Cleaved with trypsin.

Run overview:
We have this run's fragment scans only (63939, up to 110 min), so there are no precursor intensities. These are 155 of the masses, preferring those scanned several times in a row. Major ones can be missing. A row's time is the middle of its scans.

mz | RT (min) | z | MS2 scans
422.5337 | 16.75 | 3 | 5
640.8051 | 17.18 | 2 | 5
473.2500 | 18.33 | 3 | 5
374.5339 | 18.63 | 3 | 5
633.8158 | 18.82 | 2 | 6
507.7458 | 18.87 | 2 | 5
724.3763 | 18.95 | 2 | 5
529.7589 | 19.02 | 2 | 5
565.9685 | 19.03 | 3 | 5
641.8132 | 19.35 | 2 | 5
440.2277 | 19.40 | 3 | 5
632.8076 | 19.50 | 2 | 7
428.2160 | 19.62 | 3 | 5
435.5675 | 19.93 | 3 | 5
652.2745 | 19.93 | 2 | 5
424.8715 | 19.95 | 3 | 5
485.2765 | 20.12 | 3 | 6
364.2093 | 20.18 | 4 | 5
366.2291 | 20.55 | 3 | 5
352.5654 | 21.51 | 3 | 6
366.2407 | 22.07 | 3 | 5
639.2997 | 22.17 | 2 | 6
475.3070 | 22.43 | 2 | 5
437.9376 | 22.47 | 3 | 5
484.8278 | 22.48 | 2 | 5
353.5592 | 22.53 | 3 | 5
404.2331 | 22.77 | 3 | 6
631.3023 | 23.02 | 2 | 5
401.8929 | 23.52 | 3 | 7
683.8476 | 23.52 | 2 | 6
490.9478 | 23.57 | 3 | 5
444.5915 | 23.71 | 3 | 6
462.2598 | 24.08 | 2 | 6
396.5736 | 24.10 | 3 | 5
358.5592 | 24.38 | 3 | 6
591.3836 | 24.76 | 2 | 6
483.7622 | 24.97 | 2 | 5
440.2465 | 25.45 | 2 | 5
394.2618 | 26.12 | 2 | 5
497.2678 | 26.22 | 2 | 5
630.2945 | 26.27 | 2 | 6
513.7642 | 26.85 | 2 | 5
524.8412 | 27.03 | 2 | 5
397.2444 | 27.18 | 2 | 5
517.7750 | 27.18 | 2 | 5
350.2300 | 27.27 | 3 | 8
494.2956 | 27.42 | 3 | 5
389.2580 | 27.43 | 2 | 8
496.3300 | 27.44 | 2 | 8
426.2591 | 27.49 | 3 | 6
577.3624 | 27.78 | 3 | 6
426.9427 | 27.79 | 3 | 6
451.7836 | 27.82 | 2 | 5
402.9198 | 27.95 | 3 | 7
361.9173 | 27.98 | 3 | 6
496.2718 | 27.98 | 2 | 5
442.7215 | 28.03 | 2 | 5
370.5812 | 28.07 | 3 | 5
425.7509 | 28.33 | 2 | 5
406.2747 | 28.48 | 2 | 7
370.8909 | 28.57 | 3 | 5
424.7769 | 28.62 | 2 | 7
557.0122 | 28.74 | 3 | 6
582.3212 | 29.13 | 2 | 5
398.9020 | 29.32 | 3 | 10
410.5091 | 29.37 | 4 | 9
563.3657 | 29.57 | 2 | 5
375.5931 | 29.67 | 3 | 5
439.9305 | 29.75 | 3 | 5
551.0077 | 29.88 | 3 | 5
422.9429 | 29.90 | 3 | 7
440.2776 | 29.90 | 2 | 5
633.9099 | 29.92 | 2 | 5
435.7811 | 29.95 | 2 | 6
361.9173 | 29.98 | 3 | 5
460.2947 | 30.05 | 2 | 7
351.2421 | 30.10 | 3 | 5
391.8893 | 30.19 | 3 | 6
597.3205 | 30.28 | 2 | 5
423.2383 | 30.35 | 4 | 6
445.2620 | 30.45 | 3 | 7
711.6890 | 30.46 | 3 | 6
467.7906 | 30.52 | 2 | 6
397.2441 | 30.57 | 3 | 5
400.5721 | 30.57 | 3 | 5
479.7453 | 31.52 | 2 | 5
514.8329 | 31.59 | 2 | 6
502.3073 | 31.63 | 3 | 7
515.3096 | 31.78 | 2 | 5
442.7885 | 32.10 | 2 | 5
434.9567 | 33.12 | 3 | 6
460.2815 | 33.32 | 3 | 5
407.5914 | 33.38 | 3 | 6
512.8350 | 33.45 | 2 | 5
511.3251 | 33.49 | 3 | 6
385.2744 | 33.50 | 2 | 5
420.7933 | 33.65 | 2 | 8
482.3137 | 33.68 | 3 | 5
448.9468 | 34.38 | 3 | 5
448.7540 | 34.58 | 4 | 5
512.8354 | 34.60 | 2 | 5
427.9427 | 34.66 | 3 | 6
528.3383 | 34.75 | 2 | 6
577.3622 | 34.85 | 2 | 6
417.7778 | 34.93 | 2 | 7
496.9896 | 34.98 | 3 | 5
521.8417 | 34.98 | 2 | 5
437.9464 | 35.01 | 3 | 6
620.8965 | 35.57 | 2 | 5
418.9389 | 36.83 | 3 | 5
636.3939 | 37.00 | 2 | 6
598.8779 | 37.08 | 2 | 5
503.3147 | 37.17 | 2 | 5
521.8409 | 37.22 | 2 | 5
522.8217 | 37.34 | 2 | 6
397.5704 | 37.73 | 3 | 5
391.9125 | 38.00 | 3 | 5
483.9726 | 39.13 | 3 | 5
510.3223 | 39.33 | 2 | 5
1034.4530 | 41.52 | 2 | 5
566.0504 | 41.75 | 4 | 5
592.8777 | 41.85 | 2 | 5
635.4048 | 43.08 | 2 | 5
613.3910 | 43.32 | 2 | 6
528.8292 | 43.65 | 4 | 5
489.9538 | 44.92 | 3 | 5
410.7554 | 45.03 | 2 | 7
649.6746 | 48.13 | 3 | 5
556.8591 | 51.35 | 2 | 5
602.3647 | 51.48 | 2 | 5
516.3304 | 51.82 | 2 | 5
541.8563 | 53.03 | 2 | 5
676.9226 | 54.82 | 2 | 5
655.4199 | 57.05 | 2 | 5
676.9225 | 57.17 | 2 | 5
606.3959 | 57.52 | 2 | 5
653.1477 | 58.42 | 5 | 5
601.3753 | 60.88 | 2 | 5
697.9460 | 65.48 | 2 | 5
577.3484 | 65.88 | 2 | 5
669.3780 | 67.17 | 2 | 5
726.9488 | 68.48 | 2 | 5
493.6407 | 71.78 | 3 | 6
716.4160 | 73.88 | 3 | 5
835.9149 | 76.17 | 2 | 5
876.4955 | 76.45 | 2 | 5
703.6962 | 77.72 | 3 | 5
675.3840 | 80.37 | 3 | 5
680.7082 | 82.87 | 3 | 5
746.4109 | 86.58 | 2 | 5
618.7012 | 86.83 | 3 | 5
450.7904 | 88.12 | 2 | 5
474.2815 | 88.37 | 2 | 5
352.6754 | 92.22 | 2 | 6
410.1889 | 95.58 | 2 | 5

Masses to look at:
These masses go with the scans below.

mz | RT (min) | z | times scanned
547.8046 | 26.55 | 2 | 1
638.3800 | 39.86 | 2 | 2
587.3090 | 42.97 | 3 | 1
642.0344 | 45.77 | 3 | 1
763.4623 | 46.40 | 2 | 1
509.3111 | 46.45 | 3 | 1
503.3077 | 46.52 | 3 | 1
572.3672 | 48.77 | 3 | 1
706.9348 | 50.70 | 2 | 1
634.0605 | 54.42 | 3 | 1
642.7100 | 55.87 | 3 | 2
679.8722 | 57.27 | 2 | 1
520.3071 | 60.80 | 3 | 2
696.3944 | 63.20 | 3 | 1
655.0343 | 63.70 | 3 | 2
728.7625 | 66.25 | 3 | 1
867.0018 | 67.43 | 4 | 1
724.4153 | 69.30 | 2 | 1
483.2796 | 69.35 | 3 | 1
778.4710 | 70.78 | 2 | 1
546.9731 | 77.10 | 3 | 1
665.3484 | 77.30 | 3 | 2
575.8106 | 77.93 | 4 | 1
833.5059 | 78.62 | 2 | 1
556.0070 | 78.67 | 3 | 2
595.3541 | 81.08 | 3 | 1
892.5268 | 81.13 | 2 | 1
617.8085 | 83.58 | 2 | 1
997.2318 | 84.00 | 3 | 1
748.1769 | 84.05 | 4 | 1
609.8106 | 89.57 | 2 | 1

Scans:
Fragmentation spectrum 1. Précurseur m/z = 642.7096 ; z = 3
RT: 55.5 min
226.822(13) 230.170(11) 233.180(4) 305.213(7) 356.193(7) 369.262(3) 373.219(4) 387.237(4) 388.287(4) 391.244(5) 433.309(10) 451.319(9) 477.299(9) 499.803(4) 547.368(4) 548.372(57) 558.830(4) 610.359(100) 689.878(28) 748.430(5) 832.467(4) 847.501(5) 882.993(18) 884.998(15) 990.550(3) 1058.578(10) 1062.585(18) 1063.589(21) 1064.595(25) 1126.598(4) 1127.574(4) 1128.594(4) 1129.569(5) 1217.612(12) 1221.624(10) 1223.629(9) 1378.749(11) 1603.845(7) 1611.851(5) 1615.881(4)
ID: (tmtpro)-K(tmtpro)SEYFDPK(tmtpro)
Probability correct: 99%
Annotation: tag ion = 305.213; b1^2 = 369.262; y1-H2O = 433.309; y1 = 451.319; b3^2 = 477.299; y2 = 548.372; b4^2 = 558.830; b6^2 = 689.878; b6 = 1378.749

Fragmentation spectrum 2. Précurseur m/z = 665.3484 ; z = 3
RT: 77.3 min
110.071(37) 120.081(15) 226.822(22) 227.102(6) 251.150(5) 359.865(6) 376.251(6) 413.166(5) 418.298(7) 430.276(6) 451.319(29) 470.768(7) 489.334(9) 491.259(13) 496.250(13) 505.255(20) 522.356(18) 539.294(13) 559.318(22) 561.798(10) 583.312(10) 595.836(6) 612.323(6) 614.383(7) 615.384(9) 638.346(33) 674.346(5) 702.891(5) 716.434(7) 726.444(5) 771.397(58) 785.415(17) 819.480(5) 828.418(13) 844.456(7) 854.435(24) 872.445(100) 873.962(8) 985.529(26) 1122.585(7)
ID: (tmtpro)-AFDFSHLTPDEALAR
Probability correct: 99%
Annotation: immonium H = 110.071; immonium F = 120.081; int. HL = 251.150; b1 = 376.251; int. PDEA = 413.166; y4 = 430.276; b6-H2O^2 = 496.250; b6^2 = 505.255; y5 = 559.318; b7^2 = 561.798; b8^2 = 612.323; b3 = 638.346; y6 = 674.346; y7 = 771.397; b4 = 785.415; a5 = 844.456; b5-H2O = 854.435; b5 = 872.445; y9 = 985.529; b7 = 1122.585

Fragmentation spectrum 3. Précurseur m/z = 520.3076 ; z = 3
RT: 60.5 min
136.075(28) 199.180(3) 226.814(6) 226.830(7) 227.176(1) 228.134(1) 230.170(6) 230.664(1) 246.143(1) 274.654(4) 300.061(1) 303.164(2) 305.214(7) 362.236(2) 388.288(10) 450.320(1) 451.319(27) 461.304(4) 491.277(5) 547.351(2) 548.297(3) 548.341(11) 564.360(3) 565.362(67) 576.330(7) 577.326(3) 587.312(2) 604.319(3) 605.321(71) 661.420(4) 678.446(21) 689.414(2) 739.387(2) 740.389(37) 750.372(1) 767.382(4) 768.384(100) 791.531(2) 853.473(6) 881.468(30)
ID: (tmtpro)-GEGGYLLNK(tmtpro)
Probability correct: 99%
Annotation: immonium Y = 136.075; int. LL-CO = 199.180; int. LL = 227.176; int. LN = 228.134; tag ion = 305.214; b1 = 362.236; y1 = 451.319; b2 = 491.277; y2-H2O = 547.351; b3 = 548.297; y2-NH3 = 548.341; y2 = 565.362; a4 = 577.326; b4-H2O = 587.312; b4 = 605.321; y3-NH3 = 661.420; y3 = 678.446; a5 = 740.389; b5-H2O = 750.372; b5 = 768.384; y4 = 791.531; a6 = 853.473; b6 = 881.468

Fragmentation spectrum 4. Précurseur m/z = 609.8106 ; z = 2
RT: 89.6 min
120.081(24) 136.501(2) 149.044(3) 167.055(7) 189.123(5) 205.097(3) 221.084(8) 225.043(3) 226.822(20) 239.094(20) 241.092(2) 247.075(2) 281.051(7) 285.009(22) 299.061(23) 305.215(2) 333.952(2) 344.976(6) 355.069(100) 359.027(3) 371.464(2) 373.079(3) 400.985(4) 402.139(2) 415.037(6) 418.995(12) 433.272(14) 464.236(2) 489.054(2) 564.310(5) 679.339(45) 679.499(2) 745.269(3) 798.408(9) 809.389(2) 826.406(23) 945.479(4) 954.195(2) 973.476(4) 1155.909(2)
ID: (tmtpro)-QMDFFGGL
Probability correct: 99%
Annotation: immonium F = 120.081; y2 = 189.123; tag ion = 305.215; b1 = 433.272; b2 = 564.310; b3 = 679.339; a4 = 798.408; b4 = 826.406; a5 = 945.479; b5 = 973.476

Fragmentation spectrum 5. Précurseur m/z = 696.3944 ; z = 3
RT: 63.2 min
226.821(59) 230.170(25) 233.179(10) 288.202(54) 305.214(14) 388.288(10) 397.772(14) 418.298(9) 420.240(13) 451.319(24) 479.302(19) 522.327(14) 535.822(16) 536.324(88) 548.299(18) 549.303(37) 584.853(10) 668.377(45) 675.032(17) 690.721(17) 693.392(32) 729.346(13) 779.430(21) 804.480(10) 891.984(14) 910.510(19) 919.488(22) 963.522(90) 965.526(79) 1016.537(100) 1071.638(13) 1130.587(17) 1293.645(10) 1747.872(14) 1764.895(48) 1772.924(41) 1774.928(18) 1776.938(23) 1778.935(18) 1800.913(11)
ID: (tmtpro)-GK(tmtpro)YNPPEYIELR
Probability correct: 99%
Annotation: y2 = 288.202; tag ion = 305.214; b2^2 = 397.772; b3^2 = 479.302; b4^2 = 536.324; b5^2 = 584.853; parent-NH3^3 = 690.721; y5 = 693.392; int. PPEYIE = 729.346; b8^2 = 779.430; b10-NH3^2 = 891.984; y7 = 919.488; y8 = 1016.537; b4 = 1071.638; y9 = 1130.587; y10 = 1293.645

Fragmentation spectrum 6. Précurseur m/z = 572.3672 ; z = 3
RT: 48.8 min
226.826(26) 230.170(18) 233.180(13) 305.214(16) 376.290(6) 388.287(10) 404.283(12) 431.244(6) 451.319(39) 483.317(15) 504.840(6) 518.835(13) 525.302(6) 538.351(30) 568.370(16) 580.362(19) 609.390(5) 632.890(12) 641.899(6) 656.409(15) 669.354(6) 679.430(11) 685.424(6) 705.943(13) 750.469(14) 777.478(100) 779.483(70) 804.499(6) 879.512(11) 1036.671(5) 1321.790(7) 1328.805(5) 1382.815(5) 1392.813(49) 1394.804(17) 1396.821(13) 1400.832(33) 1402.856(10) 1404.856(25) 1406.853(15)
ID: (tmtpro)-VK(tmtpro)EAVEK(tmtpro)
Probability correct: 99%
Annotation: tag ion = 305.214; a1 = 376.290; b1 = 404.283; y1 = 451.319; b3^2 = 483.317; b4^2 = 518.835; b5^2 = 568.370; y2 = 580.362; b6^2 = 632.890; y6^2 = 656.409; y3 = 679.430; y4 = 750.469; y5 = 879.512; b4 = 1036.671

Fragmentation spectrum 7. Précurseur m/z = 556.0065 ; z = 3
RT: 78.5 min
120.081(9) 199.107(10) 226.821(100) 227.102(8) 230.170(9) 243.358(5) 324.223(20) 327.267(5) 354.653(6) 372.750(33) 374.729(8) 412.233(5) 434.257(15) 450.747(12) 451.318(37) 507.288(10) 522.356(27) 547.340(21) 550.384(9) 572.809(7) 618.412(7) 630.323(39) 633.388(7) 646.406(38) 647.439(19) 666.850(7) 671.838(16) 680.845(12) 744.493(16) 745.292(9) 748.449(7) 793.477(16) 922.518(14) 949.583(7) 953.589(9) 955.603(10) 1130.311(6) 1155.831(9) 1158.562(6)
ID: (tmtpro)-ELVFEPPVK(tmtpro)
Probability correct: 99%
Annotation: immonium F = 120.081; int. EP-CO = 199.107; int. EP = 227.102; y3^2 = 324.223; y4^2 = 372.750; b1 = 434.257; y1 = 451.318; b2 = 547.340; y2 = 550.384; a3 = 618.412; b3 = 646.406; y3 = 647.439; y4 = 744.493; b4 = 793.477; b5 = 922.518

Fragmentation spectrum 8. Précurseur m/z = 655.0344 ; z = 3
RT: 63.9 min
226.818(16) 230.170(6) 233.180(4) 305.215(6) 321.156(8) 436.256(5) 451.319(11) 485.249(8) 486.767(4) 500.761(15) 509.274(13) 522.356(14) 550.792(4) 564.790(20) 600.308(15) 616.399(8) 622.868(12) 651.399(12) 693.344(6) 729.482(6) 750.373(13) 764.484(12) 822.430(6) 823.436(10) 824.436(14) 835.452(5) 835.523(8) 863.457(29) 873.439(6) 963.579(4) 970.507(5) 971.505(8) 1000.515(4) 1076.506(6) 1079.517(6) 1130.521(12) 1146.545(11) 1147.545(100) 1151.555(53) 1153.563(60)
ID: (tmtpro)-WSDGLHQAIEAK(tmtpro)
Probability correct: 99%
Annotation: tag ion = 305.215; y1 = 451.319; b6^2 = 500.761; y2 = 522.356; b7^2 = 564.790; b8^2 = 600.308; y3 = 651.399; b3 = 693.344; b4 = 750.373; y4 = 764.484; y5 = 835.523; b5 = 863.457; y6 = 963.579; b6 = 1000.515

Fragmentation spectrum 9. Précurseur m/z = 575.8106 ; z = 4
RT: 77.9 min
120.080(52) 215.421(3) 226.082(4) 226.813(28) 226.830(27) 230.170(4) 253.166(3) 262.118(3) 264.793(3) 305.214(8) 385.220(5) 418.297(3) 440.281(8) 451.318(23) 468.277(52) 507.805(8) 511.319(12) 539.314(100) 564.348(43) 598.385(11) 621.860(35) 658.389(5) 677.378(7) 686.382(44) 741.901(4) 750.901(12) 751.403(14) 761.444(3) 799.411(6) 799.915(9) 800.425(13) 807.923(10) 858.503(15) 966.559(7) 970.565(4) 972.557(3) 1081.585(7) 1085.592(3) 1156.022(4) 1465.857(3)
ID: (tmtpro)-YAFNEEDLRPYFK(tmtpro)
Probability correct: 99%
Annotation: immonium F = 120.080; int. FN = 262.118; tag ion = 305.214; int. DLR = 385.220; a1 = 440.281; y1 = 451.318; b1 = 468.277; y5^2 = 507.805; a2 = 511.319; b2 = 539.314; y6^2 = 564.348; y2 = 598.385; y7^2 = 621.860; a3 = 658.389; y8-H2O^2 = 677.378; b3 = 686.382; y9-H2O^2 = 741.901; y9^2 = 750.901; y9^2 M+1 = 751.403; y3 = 761.444; y10-NH3^2 = 799.411; y10-NH3^2 M+1 = 799.915; b4 = 800.425; y10^2 = 807.923; y4 = 858.503

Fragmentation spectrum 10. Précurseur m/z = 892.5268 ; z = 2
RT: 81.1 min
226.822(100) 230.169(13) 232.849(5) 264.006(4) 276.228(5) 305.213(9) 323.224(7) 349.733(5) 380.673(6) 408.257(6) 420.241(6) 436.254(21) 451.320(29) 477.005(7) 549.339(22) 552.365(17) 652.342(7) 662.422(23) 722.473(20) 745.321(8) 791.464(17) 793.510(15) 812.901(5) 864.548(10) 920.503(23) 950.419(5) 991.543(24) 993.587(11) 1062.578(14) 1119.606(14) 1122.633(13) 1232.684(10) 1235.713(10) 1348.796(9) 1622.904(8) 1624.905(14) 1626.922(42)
ID: (tmtpro)-MLIEEAAGITK(tmtpro)
Probability correct: 99%
Annotation: tag ion = 305.213; a1 = 408.257; b1 = 436.254; y1 = 451.320; b2 = 549.339; y2 = 552.365; b3 = 662.422; y4 = 722.473; b4 = 791.464; y5 = 793.510; y6 = 864.548; b5 = 920.503; b6 = 991.543; y7 = 993.587; b7 = 1062.578; b8 = 1119.606; y8 = 1122.633; b9 = 1232.684; y9 = 1235.713; y10 = 1348.796

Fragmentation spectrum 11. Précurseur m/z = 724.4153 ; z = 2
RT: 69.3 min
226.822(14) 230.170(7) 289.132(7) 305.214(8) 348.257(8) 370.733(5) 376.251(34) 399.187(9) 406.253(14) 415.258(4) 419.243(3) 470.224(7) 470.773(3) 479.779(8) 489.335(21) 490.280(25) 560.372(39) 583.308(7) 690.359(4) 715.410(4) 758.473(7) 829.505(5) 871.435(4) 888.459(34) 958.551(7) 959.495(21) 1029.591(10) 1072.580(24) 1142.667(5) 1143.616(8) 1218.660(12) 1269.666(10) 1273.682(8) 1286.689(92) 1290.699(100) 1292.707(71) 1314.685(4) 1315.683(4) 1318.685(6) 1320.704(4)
ID: (tmtpro)-ALAPTAEALMR
Probability correct: 99%
Annotation: y2-NH3 = 289.132; tag ion = 305.214; a1 = 348.257; b1 = 376.251; int. PTAE = 399.187; y3 = 419.243; int. PTAEA = 470.224; b2 = 489.335; y4 = 490.280; b3 = 560.372; int. PTAEAL = 583.308; y6 = 690.359; parent-H2O^2 = 715.410; b5 = 758.473; b6 = 829.505; y8-NH3 = 871.435; y8 = 888.459; b7 = 958.551; y9 = 959.495; b8 = 1029.591; y10 = 1072.580; b9 = 1142.667

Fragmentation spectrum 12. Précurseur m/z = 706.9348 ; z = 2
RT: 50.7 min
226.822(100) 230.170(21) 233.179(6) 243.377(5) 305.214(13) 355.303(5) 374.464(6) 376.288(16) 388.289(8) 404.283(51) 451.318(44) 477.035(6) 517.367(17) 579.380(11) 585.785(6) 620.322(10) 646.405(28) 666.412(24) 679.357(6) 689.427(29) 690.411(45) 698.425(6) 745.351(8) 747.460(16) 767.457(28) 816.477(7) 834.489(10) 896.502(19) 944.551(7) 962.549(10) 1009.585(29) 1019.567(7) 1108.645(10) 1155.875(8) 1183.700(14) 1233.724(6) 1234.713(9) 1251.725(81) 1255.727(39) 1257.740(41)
ID: (tmtpro)-VLETSQK(tmtpro)
Probability correct: 99%
Annotation: tag ion = 305.214; a1 = 376.288; b1 = 404.283; y1 = 451.318; b2 = 517.367; y2 = 579.380; b3 = 646.405; y3 = 666.412; parent-NH3^2 = 698.425; b4 = 747.460; y4 = 767.457; b5-H2O = 816.477; b5 = 834.489; y5 = 896.502; b6 = 962.549; y6 = 1009.585

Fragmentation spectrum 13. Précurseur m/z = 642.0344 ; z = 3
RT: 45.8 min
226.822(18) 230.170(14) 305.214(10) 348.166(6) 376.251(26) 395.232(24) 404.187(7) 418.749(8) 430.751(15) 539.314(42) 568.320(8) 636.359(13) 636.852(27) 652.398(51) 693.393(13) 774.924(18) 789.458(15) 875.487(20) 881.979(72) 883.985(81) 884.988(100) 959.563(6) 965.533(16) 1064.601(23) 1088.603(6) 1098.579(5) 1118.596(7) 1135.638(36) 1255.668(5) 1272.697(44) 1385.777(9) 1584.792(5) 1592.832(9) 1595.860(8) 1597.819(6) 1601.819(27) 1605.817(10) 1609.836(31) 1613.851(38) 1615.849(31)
ID: (tmtpro)-AYIHAVEK(tmtpro)NDR
Probability correct: 99%
Annotation: tag ion = 305.214; b1 = 376.251; b4^2 = 395.232; y3 = 404.187; y4^2 = 418.749; b5^2 = 430.751; b2 = 539.314; y7^2 = 568.320; parent-NH3^3 = 636.359; y8^2 = 636.852; b3 = 652.398; y9^2 = 693.393; y10^2 = 774.924; b4 = 789.458; b10^2 = 875.487; b6 = 959.563; y5 = 965.533; y6 = 1064.601; b7 = 1088.603; y7 = 1135.638; y8-NH3 = 1255.668; y8 = 1272.697; y9 = 1385.777

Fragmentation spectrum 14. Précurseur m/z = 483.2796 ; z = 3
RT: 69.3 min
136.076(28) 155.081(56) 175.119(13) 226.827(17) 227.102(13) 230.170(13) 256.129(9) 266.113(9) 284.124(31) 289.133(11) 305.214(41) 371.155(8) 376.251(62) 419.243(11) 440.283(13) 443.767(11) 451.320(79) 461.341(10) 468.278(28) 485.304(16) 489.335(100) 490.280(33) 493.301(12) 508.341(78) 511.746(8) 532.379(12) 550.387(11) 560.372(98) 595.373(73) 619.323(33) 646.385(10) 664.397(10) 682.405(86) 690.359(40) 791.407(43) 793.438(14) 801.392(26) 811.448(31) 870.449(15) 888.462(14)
Same neutral mass as scan 11, in a different charge state and at about the same time. Shared peaks include scan 11's b1, b2, b3, y3, y4, y6 and y8.
ID: (tmtpro)-ALAPTAEALMR
Probability correct: 99%
Annotation: y1 = 175.119; y2-NH3 = 289.133; tag ion = 305.214; b1 = 376.251; y3 = 419.243; a2 = 461.341; b2 = 489.335; y4 = 490.280; a3 = 532.379; b3 = 560.372; y5 = 619.323; y6 = 690.359; y7 = 791.407; y8-H2O = 870.449; y8 = 888.462

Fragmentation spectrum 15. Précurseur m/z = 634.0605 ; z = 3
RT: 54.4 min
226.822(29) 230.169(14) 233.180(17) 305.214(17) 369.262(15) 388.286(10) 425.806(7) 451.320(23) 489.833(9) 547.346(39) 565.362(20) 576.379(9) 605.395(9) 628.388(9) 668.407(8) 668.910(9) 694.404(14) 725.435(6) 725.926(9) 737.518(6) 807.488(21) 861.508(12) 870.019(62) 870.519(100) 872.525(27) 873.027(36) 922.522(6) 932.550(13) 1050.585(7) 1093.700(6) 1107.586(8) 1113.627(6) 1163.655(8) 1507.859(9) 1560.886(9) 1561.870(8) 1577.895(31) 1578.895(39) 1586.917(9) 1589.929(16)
ID: (tmtpro)-K(tmtpro)IQDLENK(tmtpro)
Probability correct: 99%
Annotation: tag ion = 305.214; b1^2 = 369.262; b2^2 = 425.806; y1 = 451.320; b3^2 = 489.833; b4^2 = 547.346; y2 = 565.362; parent-NH3^3 = 628.388; b6^2 = 668.407; b6^2 M+1 = 668.910; y3 = 694.404; b7^2 = 725.435; b1 = 737.518; y4 = 807.488; y5 = 922.522; y6 = 1050.585; b4 = 1093.700; y7 = 1163.655

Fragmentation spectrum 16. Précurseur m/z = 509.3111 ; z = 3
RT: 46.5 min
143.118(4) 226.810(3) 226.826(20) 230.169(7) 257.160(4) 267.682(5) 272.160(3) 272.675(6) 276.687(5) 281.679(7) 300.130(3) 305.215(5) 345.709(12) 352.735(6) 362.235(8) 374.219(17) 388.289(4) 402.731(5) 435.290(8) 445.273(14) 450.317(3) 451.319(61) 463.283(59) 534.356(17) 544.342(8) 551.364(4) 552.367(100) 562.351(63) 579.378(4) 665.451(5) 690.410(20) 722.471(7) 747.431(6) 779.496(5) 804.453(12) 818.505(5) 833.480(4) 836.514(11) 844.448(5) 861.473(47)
ID: (tmtpro)-GTVQGGGLTK(tmtpro)
Probability correct: 99%
Annotation: y2-H2O^2 = 267.682; int. GLT = 272.160; y2^2 = 276.687; int. QGGG = 300.130; tag ion = 305.215; y4-H2O^2 = 352.735; b1 = 362.235; a2 = 435.290; b2-H2O = 445.273; y1 = 451.319; b2 = 463.283; a3 = 534.356; b3-H2O = 544.342; y2 = 552.367; b3 = 562.351; y3 = 665.451; b4 = 690.410; y4 = 722.471; b5 = 747.431; y5 = 779.496; b6 = 804.453; y6-H2O = 818.505; a7 = 833.480; y6 = 836.514; b7-NH3 = 844.448; b7 = 861.473

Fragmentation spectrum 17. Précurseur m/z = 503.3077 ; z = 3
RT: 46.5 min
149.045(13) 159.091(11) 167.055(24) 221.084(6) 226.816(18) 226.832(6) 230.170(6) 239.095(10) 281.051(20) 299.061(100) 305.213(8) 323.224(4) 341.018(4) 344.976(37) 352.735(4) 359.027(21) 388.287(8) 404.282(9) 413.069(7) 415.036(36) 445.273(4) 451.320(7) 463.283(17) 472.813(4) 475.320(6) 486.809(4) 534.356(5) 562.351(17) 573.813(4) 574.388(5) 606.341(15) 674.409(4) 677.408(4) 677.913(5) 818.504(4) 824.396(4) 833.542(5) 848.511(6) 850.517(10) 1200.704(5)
ID: (tmtpro)-GTVQGGGLT(-h2o)K(tmtpro)
Probability correct: 40%
Lower-ranked matches: anything else (confidence 60%)
Annotation: tag ion = 305.213; y4^2 = 352.735; b2-H2O = 445.273; y1 = 451.320; b2 = 463.283; y2 = 534.356; b3 = 562.351; y6 = 818.504

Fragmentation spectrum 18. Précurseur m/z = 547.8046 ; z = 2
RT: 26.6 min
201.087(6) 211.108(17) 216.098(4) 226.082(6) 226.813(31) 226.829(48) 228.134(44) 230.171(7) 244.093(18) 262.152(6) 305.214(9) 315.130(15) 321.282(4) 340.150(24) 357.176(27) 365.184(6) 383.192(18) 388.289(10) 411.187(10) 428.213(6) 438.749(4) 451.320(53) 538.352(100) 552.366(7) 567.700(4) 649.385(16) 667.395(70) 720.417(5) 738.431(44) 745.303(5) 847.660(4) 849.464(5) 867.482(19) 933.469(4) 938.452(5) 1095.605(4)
ID: LNEAESK(tmtpro)
Probability correct: 99%
Annotation: int. EA = 201.087; b2-NH3 = 211.108; int. NE-CO = 216.098; int. NE-H2O = 226.082; b2 = 228.134; int. NE = 244.093; tag ion = 305.214; int. NEA = 315.130; b3-NH3 = 340.150; b3 = 357.176; b4-NH3 = 411.187; b4 = 428.213; y1 = 451.320; y2 = 538.352; y3-H2O = 649.385; y3 = 667.395; y4-H2O = 720.417; y4 = 738.431; y5-H2O = 849.464; y5 = 867.482

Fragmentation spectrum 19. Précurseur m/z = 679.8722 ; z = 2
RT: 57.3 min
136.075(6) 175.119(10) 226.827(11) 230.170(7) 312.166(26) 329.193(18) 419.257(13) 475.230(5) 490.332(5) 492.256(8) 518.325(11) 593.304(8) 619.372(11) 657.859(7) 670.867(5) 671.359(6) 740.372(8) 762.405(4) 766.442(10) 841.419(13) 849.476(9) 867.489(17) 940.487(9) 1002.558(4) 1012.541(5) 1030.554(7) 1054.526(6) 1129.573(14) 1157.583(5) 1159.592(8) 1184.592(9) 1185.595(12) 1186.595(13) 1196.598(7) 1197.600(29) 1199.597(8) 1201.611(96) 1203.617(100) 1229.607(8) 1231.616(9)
ID: (tmtpro)-NVTFTYPGR
Probability correct: 99%
Annotation: immonium Y = 136.075; y1 = 175.119; y3-NH3 = 312.166; y3 = 329.193; b1 = 419.257; y4-NH3 = 475.230; a2 = 490.332; y4 = 492.256; b2 = 518.325; y5 = 593.304; b3 = 619.372; parent-H2O^2 = 670.867; parent-NH3^2 = 671.359; y6 = 740.372; b4 = 766.442; y7 = 841.419; b5-H2O = 849.476; b5 = 867.489; y8 = 940.487; a6 = 1002.558; b6-H2O = 1012.541; b6 = 1030.554

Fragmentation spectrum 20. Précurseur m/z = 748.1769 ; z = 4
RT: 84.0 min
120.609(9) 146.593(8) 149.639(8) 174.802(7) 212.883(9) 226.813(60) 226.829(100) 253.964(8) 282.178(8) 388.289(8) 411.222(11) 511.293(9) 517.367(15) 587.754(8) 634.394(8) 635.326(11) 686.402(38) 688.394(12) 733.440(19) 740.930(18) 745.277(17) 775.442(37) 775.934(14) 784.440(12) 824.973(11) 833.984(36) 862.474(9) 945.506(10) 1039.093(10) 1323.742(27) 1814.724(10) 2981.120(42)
ID: (tmtpro)-LVTDEGEK(tmtpro)SVPLAEVQPGMLLR
Probability correct: 90%
Annotation: int. PLAE = 411.222; b2 = 517.367; y6 = 686.402; b4 = 733.440; b8^2 = 740.930; b9-H2O^2 = 775.442; b9-NH3^2 = 775.934; b9^2 = 784.440; b10-H2O^2 = 824.973; b10^2 = 833.984; b5 = 862.474; b14^2 = 1039.093; y12 = 1323.742

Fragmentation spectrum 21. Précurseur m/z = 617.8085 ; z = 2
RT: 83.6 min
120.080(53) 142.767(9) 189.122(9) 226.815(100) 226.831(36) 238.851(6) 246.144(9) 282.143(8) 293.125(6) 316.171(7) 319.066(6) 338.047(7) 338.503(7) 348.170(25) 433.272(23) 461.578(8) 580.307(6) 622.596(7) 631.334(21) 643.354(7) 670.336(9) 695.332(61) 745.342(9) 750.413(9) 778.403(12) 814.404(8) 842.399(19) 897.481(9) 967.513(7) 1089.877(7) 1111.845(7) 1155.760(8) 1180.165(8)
Against scan 4, the neutral mass is about 16.00 Da heavier. Shared peaks include that scan's b1 and y2. Shifted by that mass: scan 4's b2 to 580.307, b3 to 695.332, b4 to 842.399.
ID: (tmtpro)-QM(ox)DFFGGL
Probability correct: 99%
Annotation: immonium F = 120.080; y2 = 189.122; y3 = 246.144; b1 = 433.272; b2 = 580.307; b3-CH4SO = 631.334; b3 = 695.332; b4-CH4SO = 778.403; a4 = 814.404; b4 = 842.399

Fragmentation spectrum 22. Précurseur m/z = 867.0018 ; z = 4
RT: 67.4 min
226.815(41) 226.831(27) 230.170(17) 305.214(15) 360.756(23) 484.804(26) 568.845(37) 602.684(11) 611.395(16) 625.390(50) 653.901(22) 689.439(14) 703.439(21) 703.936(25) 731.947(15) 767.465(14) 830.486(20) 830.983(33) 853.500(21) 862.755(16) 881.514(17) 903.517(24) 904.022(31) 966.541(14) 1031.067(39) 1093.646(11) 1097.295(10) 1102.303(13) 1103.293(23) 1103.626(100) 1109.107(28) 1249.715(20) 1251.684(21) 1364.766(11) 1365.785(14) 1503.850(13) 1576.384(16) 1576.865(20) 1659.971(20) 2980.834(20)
ID: (tmtpro)-SSGK(tmtpro)PAIGVGAGNTPVVIDETADIK(tmtpro)R
Probability correct: 90%
Annotation: tag ion = 305.214; y3^2 = 360.756; b4^2 = 484.804; b6^2 = 568.845; b7^2 = 625.390; b8^2 = 653.901; b9^2 = 703.439; b9^2 M+1 = 703.936; b10^2 = 731.947; b11^2 = 767.465; y12^2 = 830.486; y12^2 M+1 = 830.983; b14^2 = 903.517; b14^2 M+1 = 904.022; y15^2 = 966.541; y8 = 1251.684; y9 = 1364.766; y12 = 1659.971

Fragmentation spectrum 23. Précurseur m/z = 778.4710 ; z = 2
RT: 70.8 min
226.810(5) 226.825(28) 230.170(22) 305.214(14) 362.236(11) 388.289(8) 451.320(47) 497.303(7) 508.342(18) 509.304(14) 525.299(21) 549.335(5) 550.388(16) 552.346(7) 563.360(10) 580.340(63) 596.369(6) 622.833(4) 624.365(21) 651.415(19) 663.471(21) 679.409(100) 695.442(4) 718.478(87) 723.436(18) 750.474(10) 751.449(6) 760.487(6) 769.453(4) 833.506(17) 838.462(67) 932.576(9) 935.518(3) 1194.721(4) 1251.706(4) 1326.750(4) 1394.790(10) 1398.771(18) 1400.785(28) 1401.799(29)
ID: (tmtpro)-GYVVDPLGK(tmtpro)
Probability correct: 99%
Annotation: tag ion = 305.214; b1 = 362.236; y1 = 451.320; a2 = 497.303; y2 = 508.342; b2 = 525.299; a3 = 596.369; b3 = 624.365; a4 = 695.442; y4 = 718.478; b4 = 723.436; y5 = 833.506; b5 = 838.462; y6 = 932.576; b6 = 935.518

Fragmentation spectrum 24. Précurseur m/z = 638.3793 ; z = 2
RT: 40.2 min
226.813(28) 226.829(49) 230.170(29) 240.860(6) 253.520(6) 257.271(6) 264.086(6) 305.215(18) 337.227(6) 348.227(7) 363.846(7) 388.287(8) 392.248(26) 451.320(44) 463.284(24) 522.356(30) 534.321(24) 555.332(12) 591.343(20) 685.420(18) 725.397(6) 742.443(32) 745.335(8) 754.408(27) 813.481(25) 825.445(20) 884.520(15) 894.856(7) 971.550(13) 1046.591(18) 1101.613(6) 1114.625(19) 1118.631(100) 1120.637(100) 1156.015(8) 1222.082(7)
ID: (tmtpro)-SAAGYAK(tmtpro)
Probability correct: 99%
Annotation: tag ion = 305.215; b1 = 392.248; y1 = 451.320; b2 = 463.284; y2 = 522.356; b3 = 534.321; b4 = 591.343; y3 = 685.420; y4 = 742.443; b5 = 754.408; y5 = 813.481; b6 = 825.445; y6 = 884.520

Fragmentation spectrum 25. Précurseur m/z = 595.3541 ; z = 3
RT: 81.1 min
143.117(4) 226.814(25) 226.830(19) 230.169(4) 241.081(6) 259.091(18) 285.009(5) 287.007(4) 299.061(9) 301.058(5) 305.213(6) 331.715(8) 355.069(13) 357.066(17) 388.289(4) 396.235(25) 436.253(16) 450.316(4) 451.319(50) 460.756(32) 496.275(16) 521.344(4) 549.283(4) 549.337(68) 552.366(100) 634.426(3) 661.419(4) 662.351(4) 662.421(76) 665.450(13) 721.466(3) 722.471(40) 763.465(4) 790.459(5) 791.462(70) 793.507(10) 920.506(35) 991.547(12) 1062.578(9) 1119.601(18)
The same neutral mass as scan 10, in a different charge state and at about the same time. The peaks in common include that scan's b5, b6, b7, b8, y1, y2, y4 and y5.
ID: (tmtpro)-MLIEEAAGITK(tmtpro)
Probability correct: 99%
Annotation: int. EE-H2O = 241.081; int. EE = 259.091; tag ion = 305.213; b1 = 436.253; y1 = 451.319; a2 = 521.344; b2 = 549.337; y2 = 552.366; a3 = 634.426; b3 = 662.421; y3 = 665.450; y4 = 722.471; a4 = 763.465; b4 = 791.462; y5 = 793.507; b5 = 920.506; b6 = 991.547; b7 = 1062.578; b8 = 1119.601

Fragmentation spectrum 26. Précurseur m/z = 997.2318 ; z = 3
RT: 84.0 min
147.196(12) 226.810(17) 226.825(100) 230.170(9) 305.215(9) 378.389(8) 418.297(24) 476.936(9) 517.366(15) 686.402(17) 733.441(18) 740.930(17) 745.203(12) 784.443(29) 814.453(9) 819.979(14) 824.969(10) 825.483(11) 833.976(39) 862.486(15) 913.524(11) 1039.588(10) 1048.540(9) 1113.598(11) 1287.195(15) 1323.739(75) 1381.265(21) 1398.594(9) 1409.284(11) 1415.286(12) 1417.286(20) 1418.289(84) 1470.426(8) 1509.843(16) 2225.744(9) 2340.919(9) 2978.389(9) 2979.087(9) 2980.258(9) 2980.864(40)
The same neutral mass as scan 20, at another charge and at about the same time. Shared peaks include scan 20's b2, b4, b5, b8^2, b9^2, b10^2, y6 and y12.
ID: (tmtpro)-LVTDEGEK(tmtpro)SVPLAEVQPGMLLR
Probability correct: 99%
Annotation: tag ion = 305.215; b1 = 418.297; b2 = 517.366; y6 = 686.402; b4 = 733.441; b8^2 = 740.930; b9^2 = 784.443; y7 = 814.453; b10-H2O^2 = 824.969; b10^2 = 833.976; b5 = 862.486; y8 = 913.524; b7 = 1048.540; y10 = 1113.598; y12 = 1323.739; y14 = 1509.843

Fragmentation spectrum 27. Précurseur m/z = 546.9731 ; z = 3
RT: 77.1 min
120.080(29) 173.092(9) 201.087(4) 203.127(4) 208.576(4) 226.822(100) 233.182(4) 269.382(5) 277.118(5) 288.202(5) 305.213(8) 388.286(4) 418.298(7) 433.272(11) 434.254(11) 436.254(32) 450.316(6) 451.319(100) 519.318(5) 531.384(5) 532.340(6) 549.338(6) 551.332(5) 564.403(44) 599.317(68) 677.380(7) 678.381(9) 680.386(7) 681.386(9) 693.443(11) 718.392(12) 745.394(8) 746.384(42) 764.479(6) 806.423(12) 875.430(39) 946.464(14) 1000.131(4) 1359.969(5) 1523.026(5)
ID: (tmtpro)-MYFEAELK(tmtpro)
Probability correct: 99%
Annotation: immonium F = 120.080; int. EA-CO = 173.092; int. EA = 201.087; int. FE = 277.118; tag ion = 305.213; b1 = 436.254; y1 = 451.319; y2 = 564.403; b2 = 599.317; y3 = 693.443; a3 = 718.392; b3 = 746.384; y4 = 764.479; b4 = 875.430; b5 = 946.464

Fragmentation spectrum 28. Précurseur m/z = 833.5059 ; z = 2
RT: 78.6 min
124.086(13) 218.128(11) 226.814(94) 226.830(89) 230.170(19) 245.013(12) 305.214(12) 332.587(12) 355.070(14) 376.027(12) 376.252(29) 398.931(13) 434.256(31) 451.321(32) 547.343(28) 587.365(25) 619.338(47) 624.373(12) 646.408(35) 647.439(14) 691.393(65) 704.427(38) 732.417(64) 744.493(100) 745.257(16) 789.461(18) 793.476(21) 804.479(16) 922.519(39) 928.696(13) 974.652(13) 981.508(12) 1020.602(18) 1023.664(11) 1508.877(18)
Same neutral mass as scan 7, at another charge and at about the same time. Recurring here: that scan's b1, b2, b3, b4, b5, y1, y3 and y4.
ID: (tmtpro)-ELVFEPPVK(tmtpro)
Probability correct: 99%
Annotation: tag ion = 305.214; b1 = 434.256; y1 = 451.321; b2 = 547.343; b3 = 646.408; y3 = 647.439; y4 = 744.493; b4 = 793.476; b5 = 922.519; y6 = 1020.602

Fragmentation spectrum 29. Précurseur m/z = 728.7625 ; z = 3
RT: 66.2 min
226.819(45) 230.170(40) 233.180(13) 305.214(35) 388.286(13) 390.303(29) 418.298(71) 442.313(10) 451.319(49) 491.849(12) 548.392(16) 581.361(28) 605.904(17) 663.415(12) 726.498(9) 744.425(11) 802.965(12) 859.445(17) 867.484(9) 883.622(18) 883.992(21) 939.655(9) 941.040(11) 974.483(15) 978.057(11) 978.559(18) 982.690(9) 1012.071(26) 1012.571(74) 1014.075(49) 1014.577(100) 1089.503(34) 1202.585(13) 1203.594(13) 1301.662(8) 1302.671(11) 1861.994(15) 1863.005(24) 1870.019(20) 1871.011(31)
ID: (tmtpro)-IYYDDDIVK(tmtpro)K(tmtpro)
Probability correct: 99%
Annotation: tag ion = 305.214; a1 = 390.303; b1 = 418.298; y2^2 = 442.313; y1 = 451.319; y3^2 = 491.849; y4^2 = 548.392; b2 = 581.361; y5^2 = 605.904; y6^2 = 663.415; b3 = 744.425; b4 = 859.445; b9^2 = 867.484; y2 = 883.622; y9^2 = 883.992; b5 = 974.483; y3 = 982.690; b6 = 1089.503; b7 = 1202.585; b7 M+1 = 1203.594; b8 = 1301.662; b8 M+1 = 1302.671

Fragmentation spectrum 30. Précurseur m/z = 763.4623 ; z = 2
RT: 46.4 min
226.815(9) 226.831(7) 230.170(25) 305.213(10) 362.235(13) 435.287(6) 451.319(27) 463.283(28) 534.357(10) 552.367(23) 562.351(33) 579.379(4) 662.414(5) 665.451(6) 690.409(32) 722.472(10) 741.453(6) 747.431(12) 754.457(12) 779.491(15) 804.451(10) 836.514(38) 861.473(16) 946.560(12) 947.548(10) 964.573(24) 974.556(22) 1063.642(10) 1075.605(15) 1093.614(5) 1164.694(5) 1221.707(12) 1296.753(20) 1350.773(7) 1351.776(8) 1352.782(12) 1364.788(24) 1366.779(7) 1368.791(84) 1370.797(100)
The same neutral mass as scan 16, in a different charge state and at about the same time. The peaks in common include that scan's b6, b7, y1, y2, y3, y4, y5 and y6.
ID: (tmtpro)-GTVQGGGLTK(tmtpro)
Probability correct: 99%
Annotation: tag ion = 305.213; b1 = 362.235; a2 = 435.287; y1 = 451.319; b2 = 463.283; a3 = 534.357; y2 = 552.367; b3 = 562.351; a4 = 662.414; y3 = 665.451; b4 = 690.409; y4 = 722.472; b5 = 747.431; parent-H2O^2 = 754.457; y5 = 779.491; b6 = 804.451; y6 = 836.514; b7 = 861.473; y7-H2O = 946.560; y7-NH3 = 947.548; y7 = 964.573; b8 = 974.556; y8 = 1063.642; b9 = 1075.605; y9 = 1164.694

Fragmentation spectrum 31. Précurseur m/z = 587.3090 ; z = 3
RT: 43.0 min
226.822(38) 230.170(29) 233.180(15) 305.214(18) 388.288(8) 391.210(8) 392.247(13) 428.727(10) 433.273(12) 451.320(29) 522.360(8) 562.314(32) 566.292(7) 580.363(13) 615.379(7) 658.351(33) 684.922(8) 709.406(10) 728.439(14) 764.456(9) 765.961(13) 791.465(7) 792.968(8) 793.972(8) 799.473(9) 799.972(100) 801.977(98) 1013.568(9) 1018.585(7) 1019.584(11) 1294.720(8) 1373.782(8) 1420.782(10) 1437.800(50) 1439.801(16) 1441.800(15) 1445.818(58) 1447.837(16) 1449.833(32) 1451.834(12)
ID: (tmtpro)-QEPGTGVEPTEVGR
Probability correct: 60%
Lower-ranked matches: anything else (confidence 40%)
Annotation: tag ion = 305.214; b1 = 433.273; b2 = 562.314; y6 = 658.351

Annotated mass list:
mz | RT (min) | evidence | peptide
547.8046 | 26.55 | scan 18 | LNEAESK(tmtpro)
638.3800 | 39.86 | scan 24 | (tmtpro)-SAAGYAK(tmtpro)
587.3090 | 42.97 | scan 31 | (tmtpro)-QEPGTGVEPTEVGR (uncertain)
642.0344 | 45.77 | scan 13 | (tmtpro)-AYIHAVEK(tmtpro)NDR
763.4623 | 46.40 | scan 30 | (tmtpro)-GTVQGGGLTK(tmtpro)
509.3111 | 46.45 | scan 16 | (tmtpro)-GTVQGGGLTK(tmtpro)
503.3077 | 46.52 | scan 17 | (tmtpro)-GTVQGGGLT(-h2o)K(tmtpro) (only a guess)
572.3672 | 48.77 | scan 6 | (tmtpro)-VK(tmtpro)EAVEK(tmtpro)
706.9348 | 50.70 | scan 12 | (tmtpro)-VLETSQK(tmtpro)
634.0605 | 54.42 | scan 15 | (tmtpro)-K(tmtpro)IQDLENK(tmtpro)
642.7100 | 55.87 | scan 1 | (tmtpro)-K(tmtpro)SEYFDPK(tmtpro)
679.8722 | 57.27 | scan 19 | (tmtpro)-NVTFTYPGR
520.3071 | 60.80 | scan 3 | (tmtpro)-GEGGYLLNK(tmtpro)
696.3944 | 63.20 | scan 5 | (tmtpro)-GK(tmtpro)YNPPEYIELR
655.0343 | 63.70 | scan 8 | (tmtpro)-WSDGLHQAIEAK(tmtpro)
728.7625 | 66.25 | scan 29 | (tmtpro)-IYYDDDIVK(tmtpro)K(tmtpro)
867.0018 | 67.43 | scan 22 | (tmtpro)-SSGK(tmtpro)PAIGVGAGNTPVVIDETADIK(tmtpro)R
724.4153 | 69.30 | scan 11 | (tmtpro)-ALAPTAEALMR
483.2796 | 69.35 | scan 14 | (tmtpro)-ALAPTAEALMR
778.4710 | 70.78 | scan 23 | (tmtpro)-GYVVDPLGK(tmtpro)
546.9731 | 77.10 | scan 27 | (tmtpro)-MYFEAELK(tmtpro)
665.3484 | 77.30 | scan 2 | (tmtpro)-AFDFSHLTPDEALAR
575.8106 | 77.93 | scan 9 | (tmtpro)-YAFNEEDLRPYFK(tmtpro)
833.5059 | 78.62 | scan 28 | (tmtpro)-ELVFEPPVK(tmtpro)
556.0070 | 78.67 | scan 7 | (tmtpro)-ELVFEPPVK(tmtpro)
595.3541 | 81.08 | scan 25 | (tmtpro)-MLIEEAAGITK(tmtpro)
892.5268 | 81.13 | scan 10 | (tmtpro)-MLIEEAAGITK(tmtpro)
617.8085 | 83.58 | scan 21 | (tmtpro)-QM(ox)DFFGGL
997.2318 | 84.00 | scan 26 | (tmtpro)-LVTDEGEK(tmtpro)SVPLAEVQPGMLLR
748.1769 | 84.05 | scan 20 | (tmtpro)-LVTDEGEK(tmtpro)SVPLAEVQPGMLLR
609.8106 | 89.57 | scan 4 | (tmtpro)-QMDFFGGL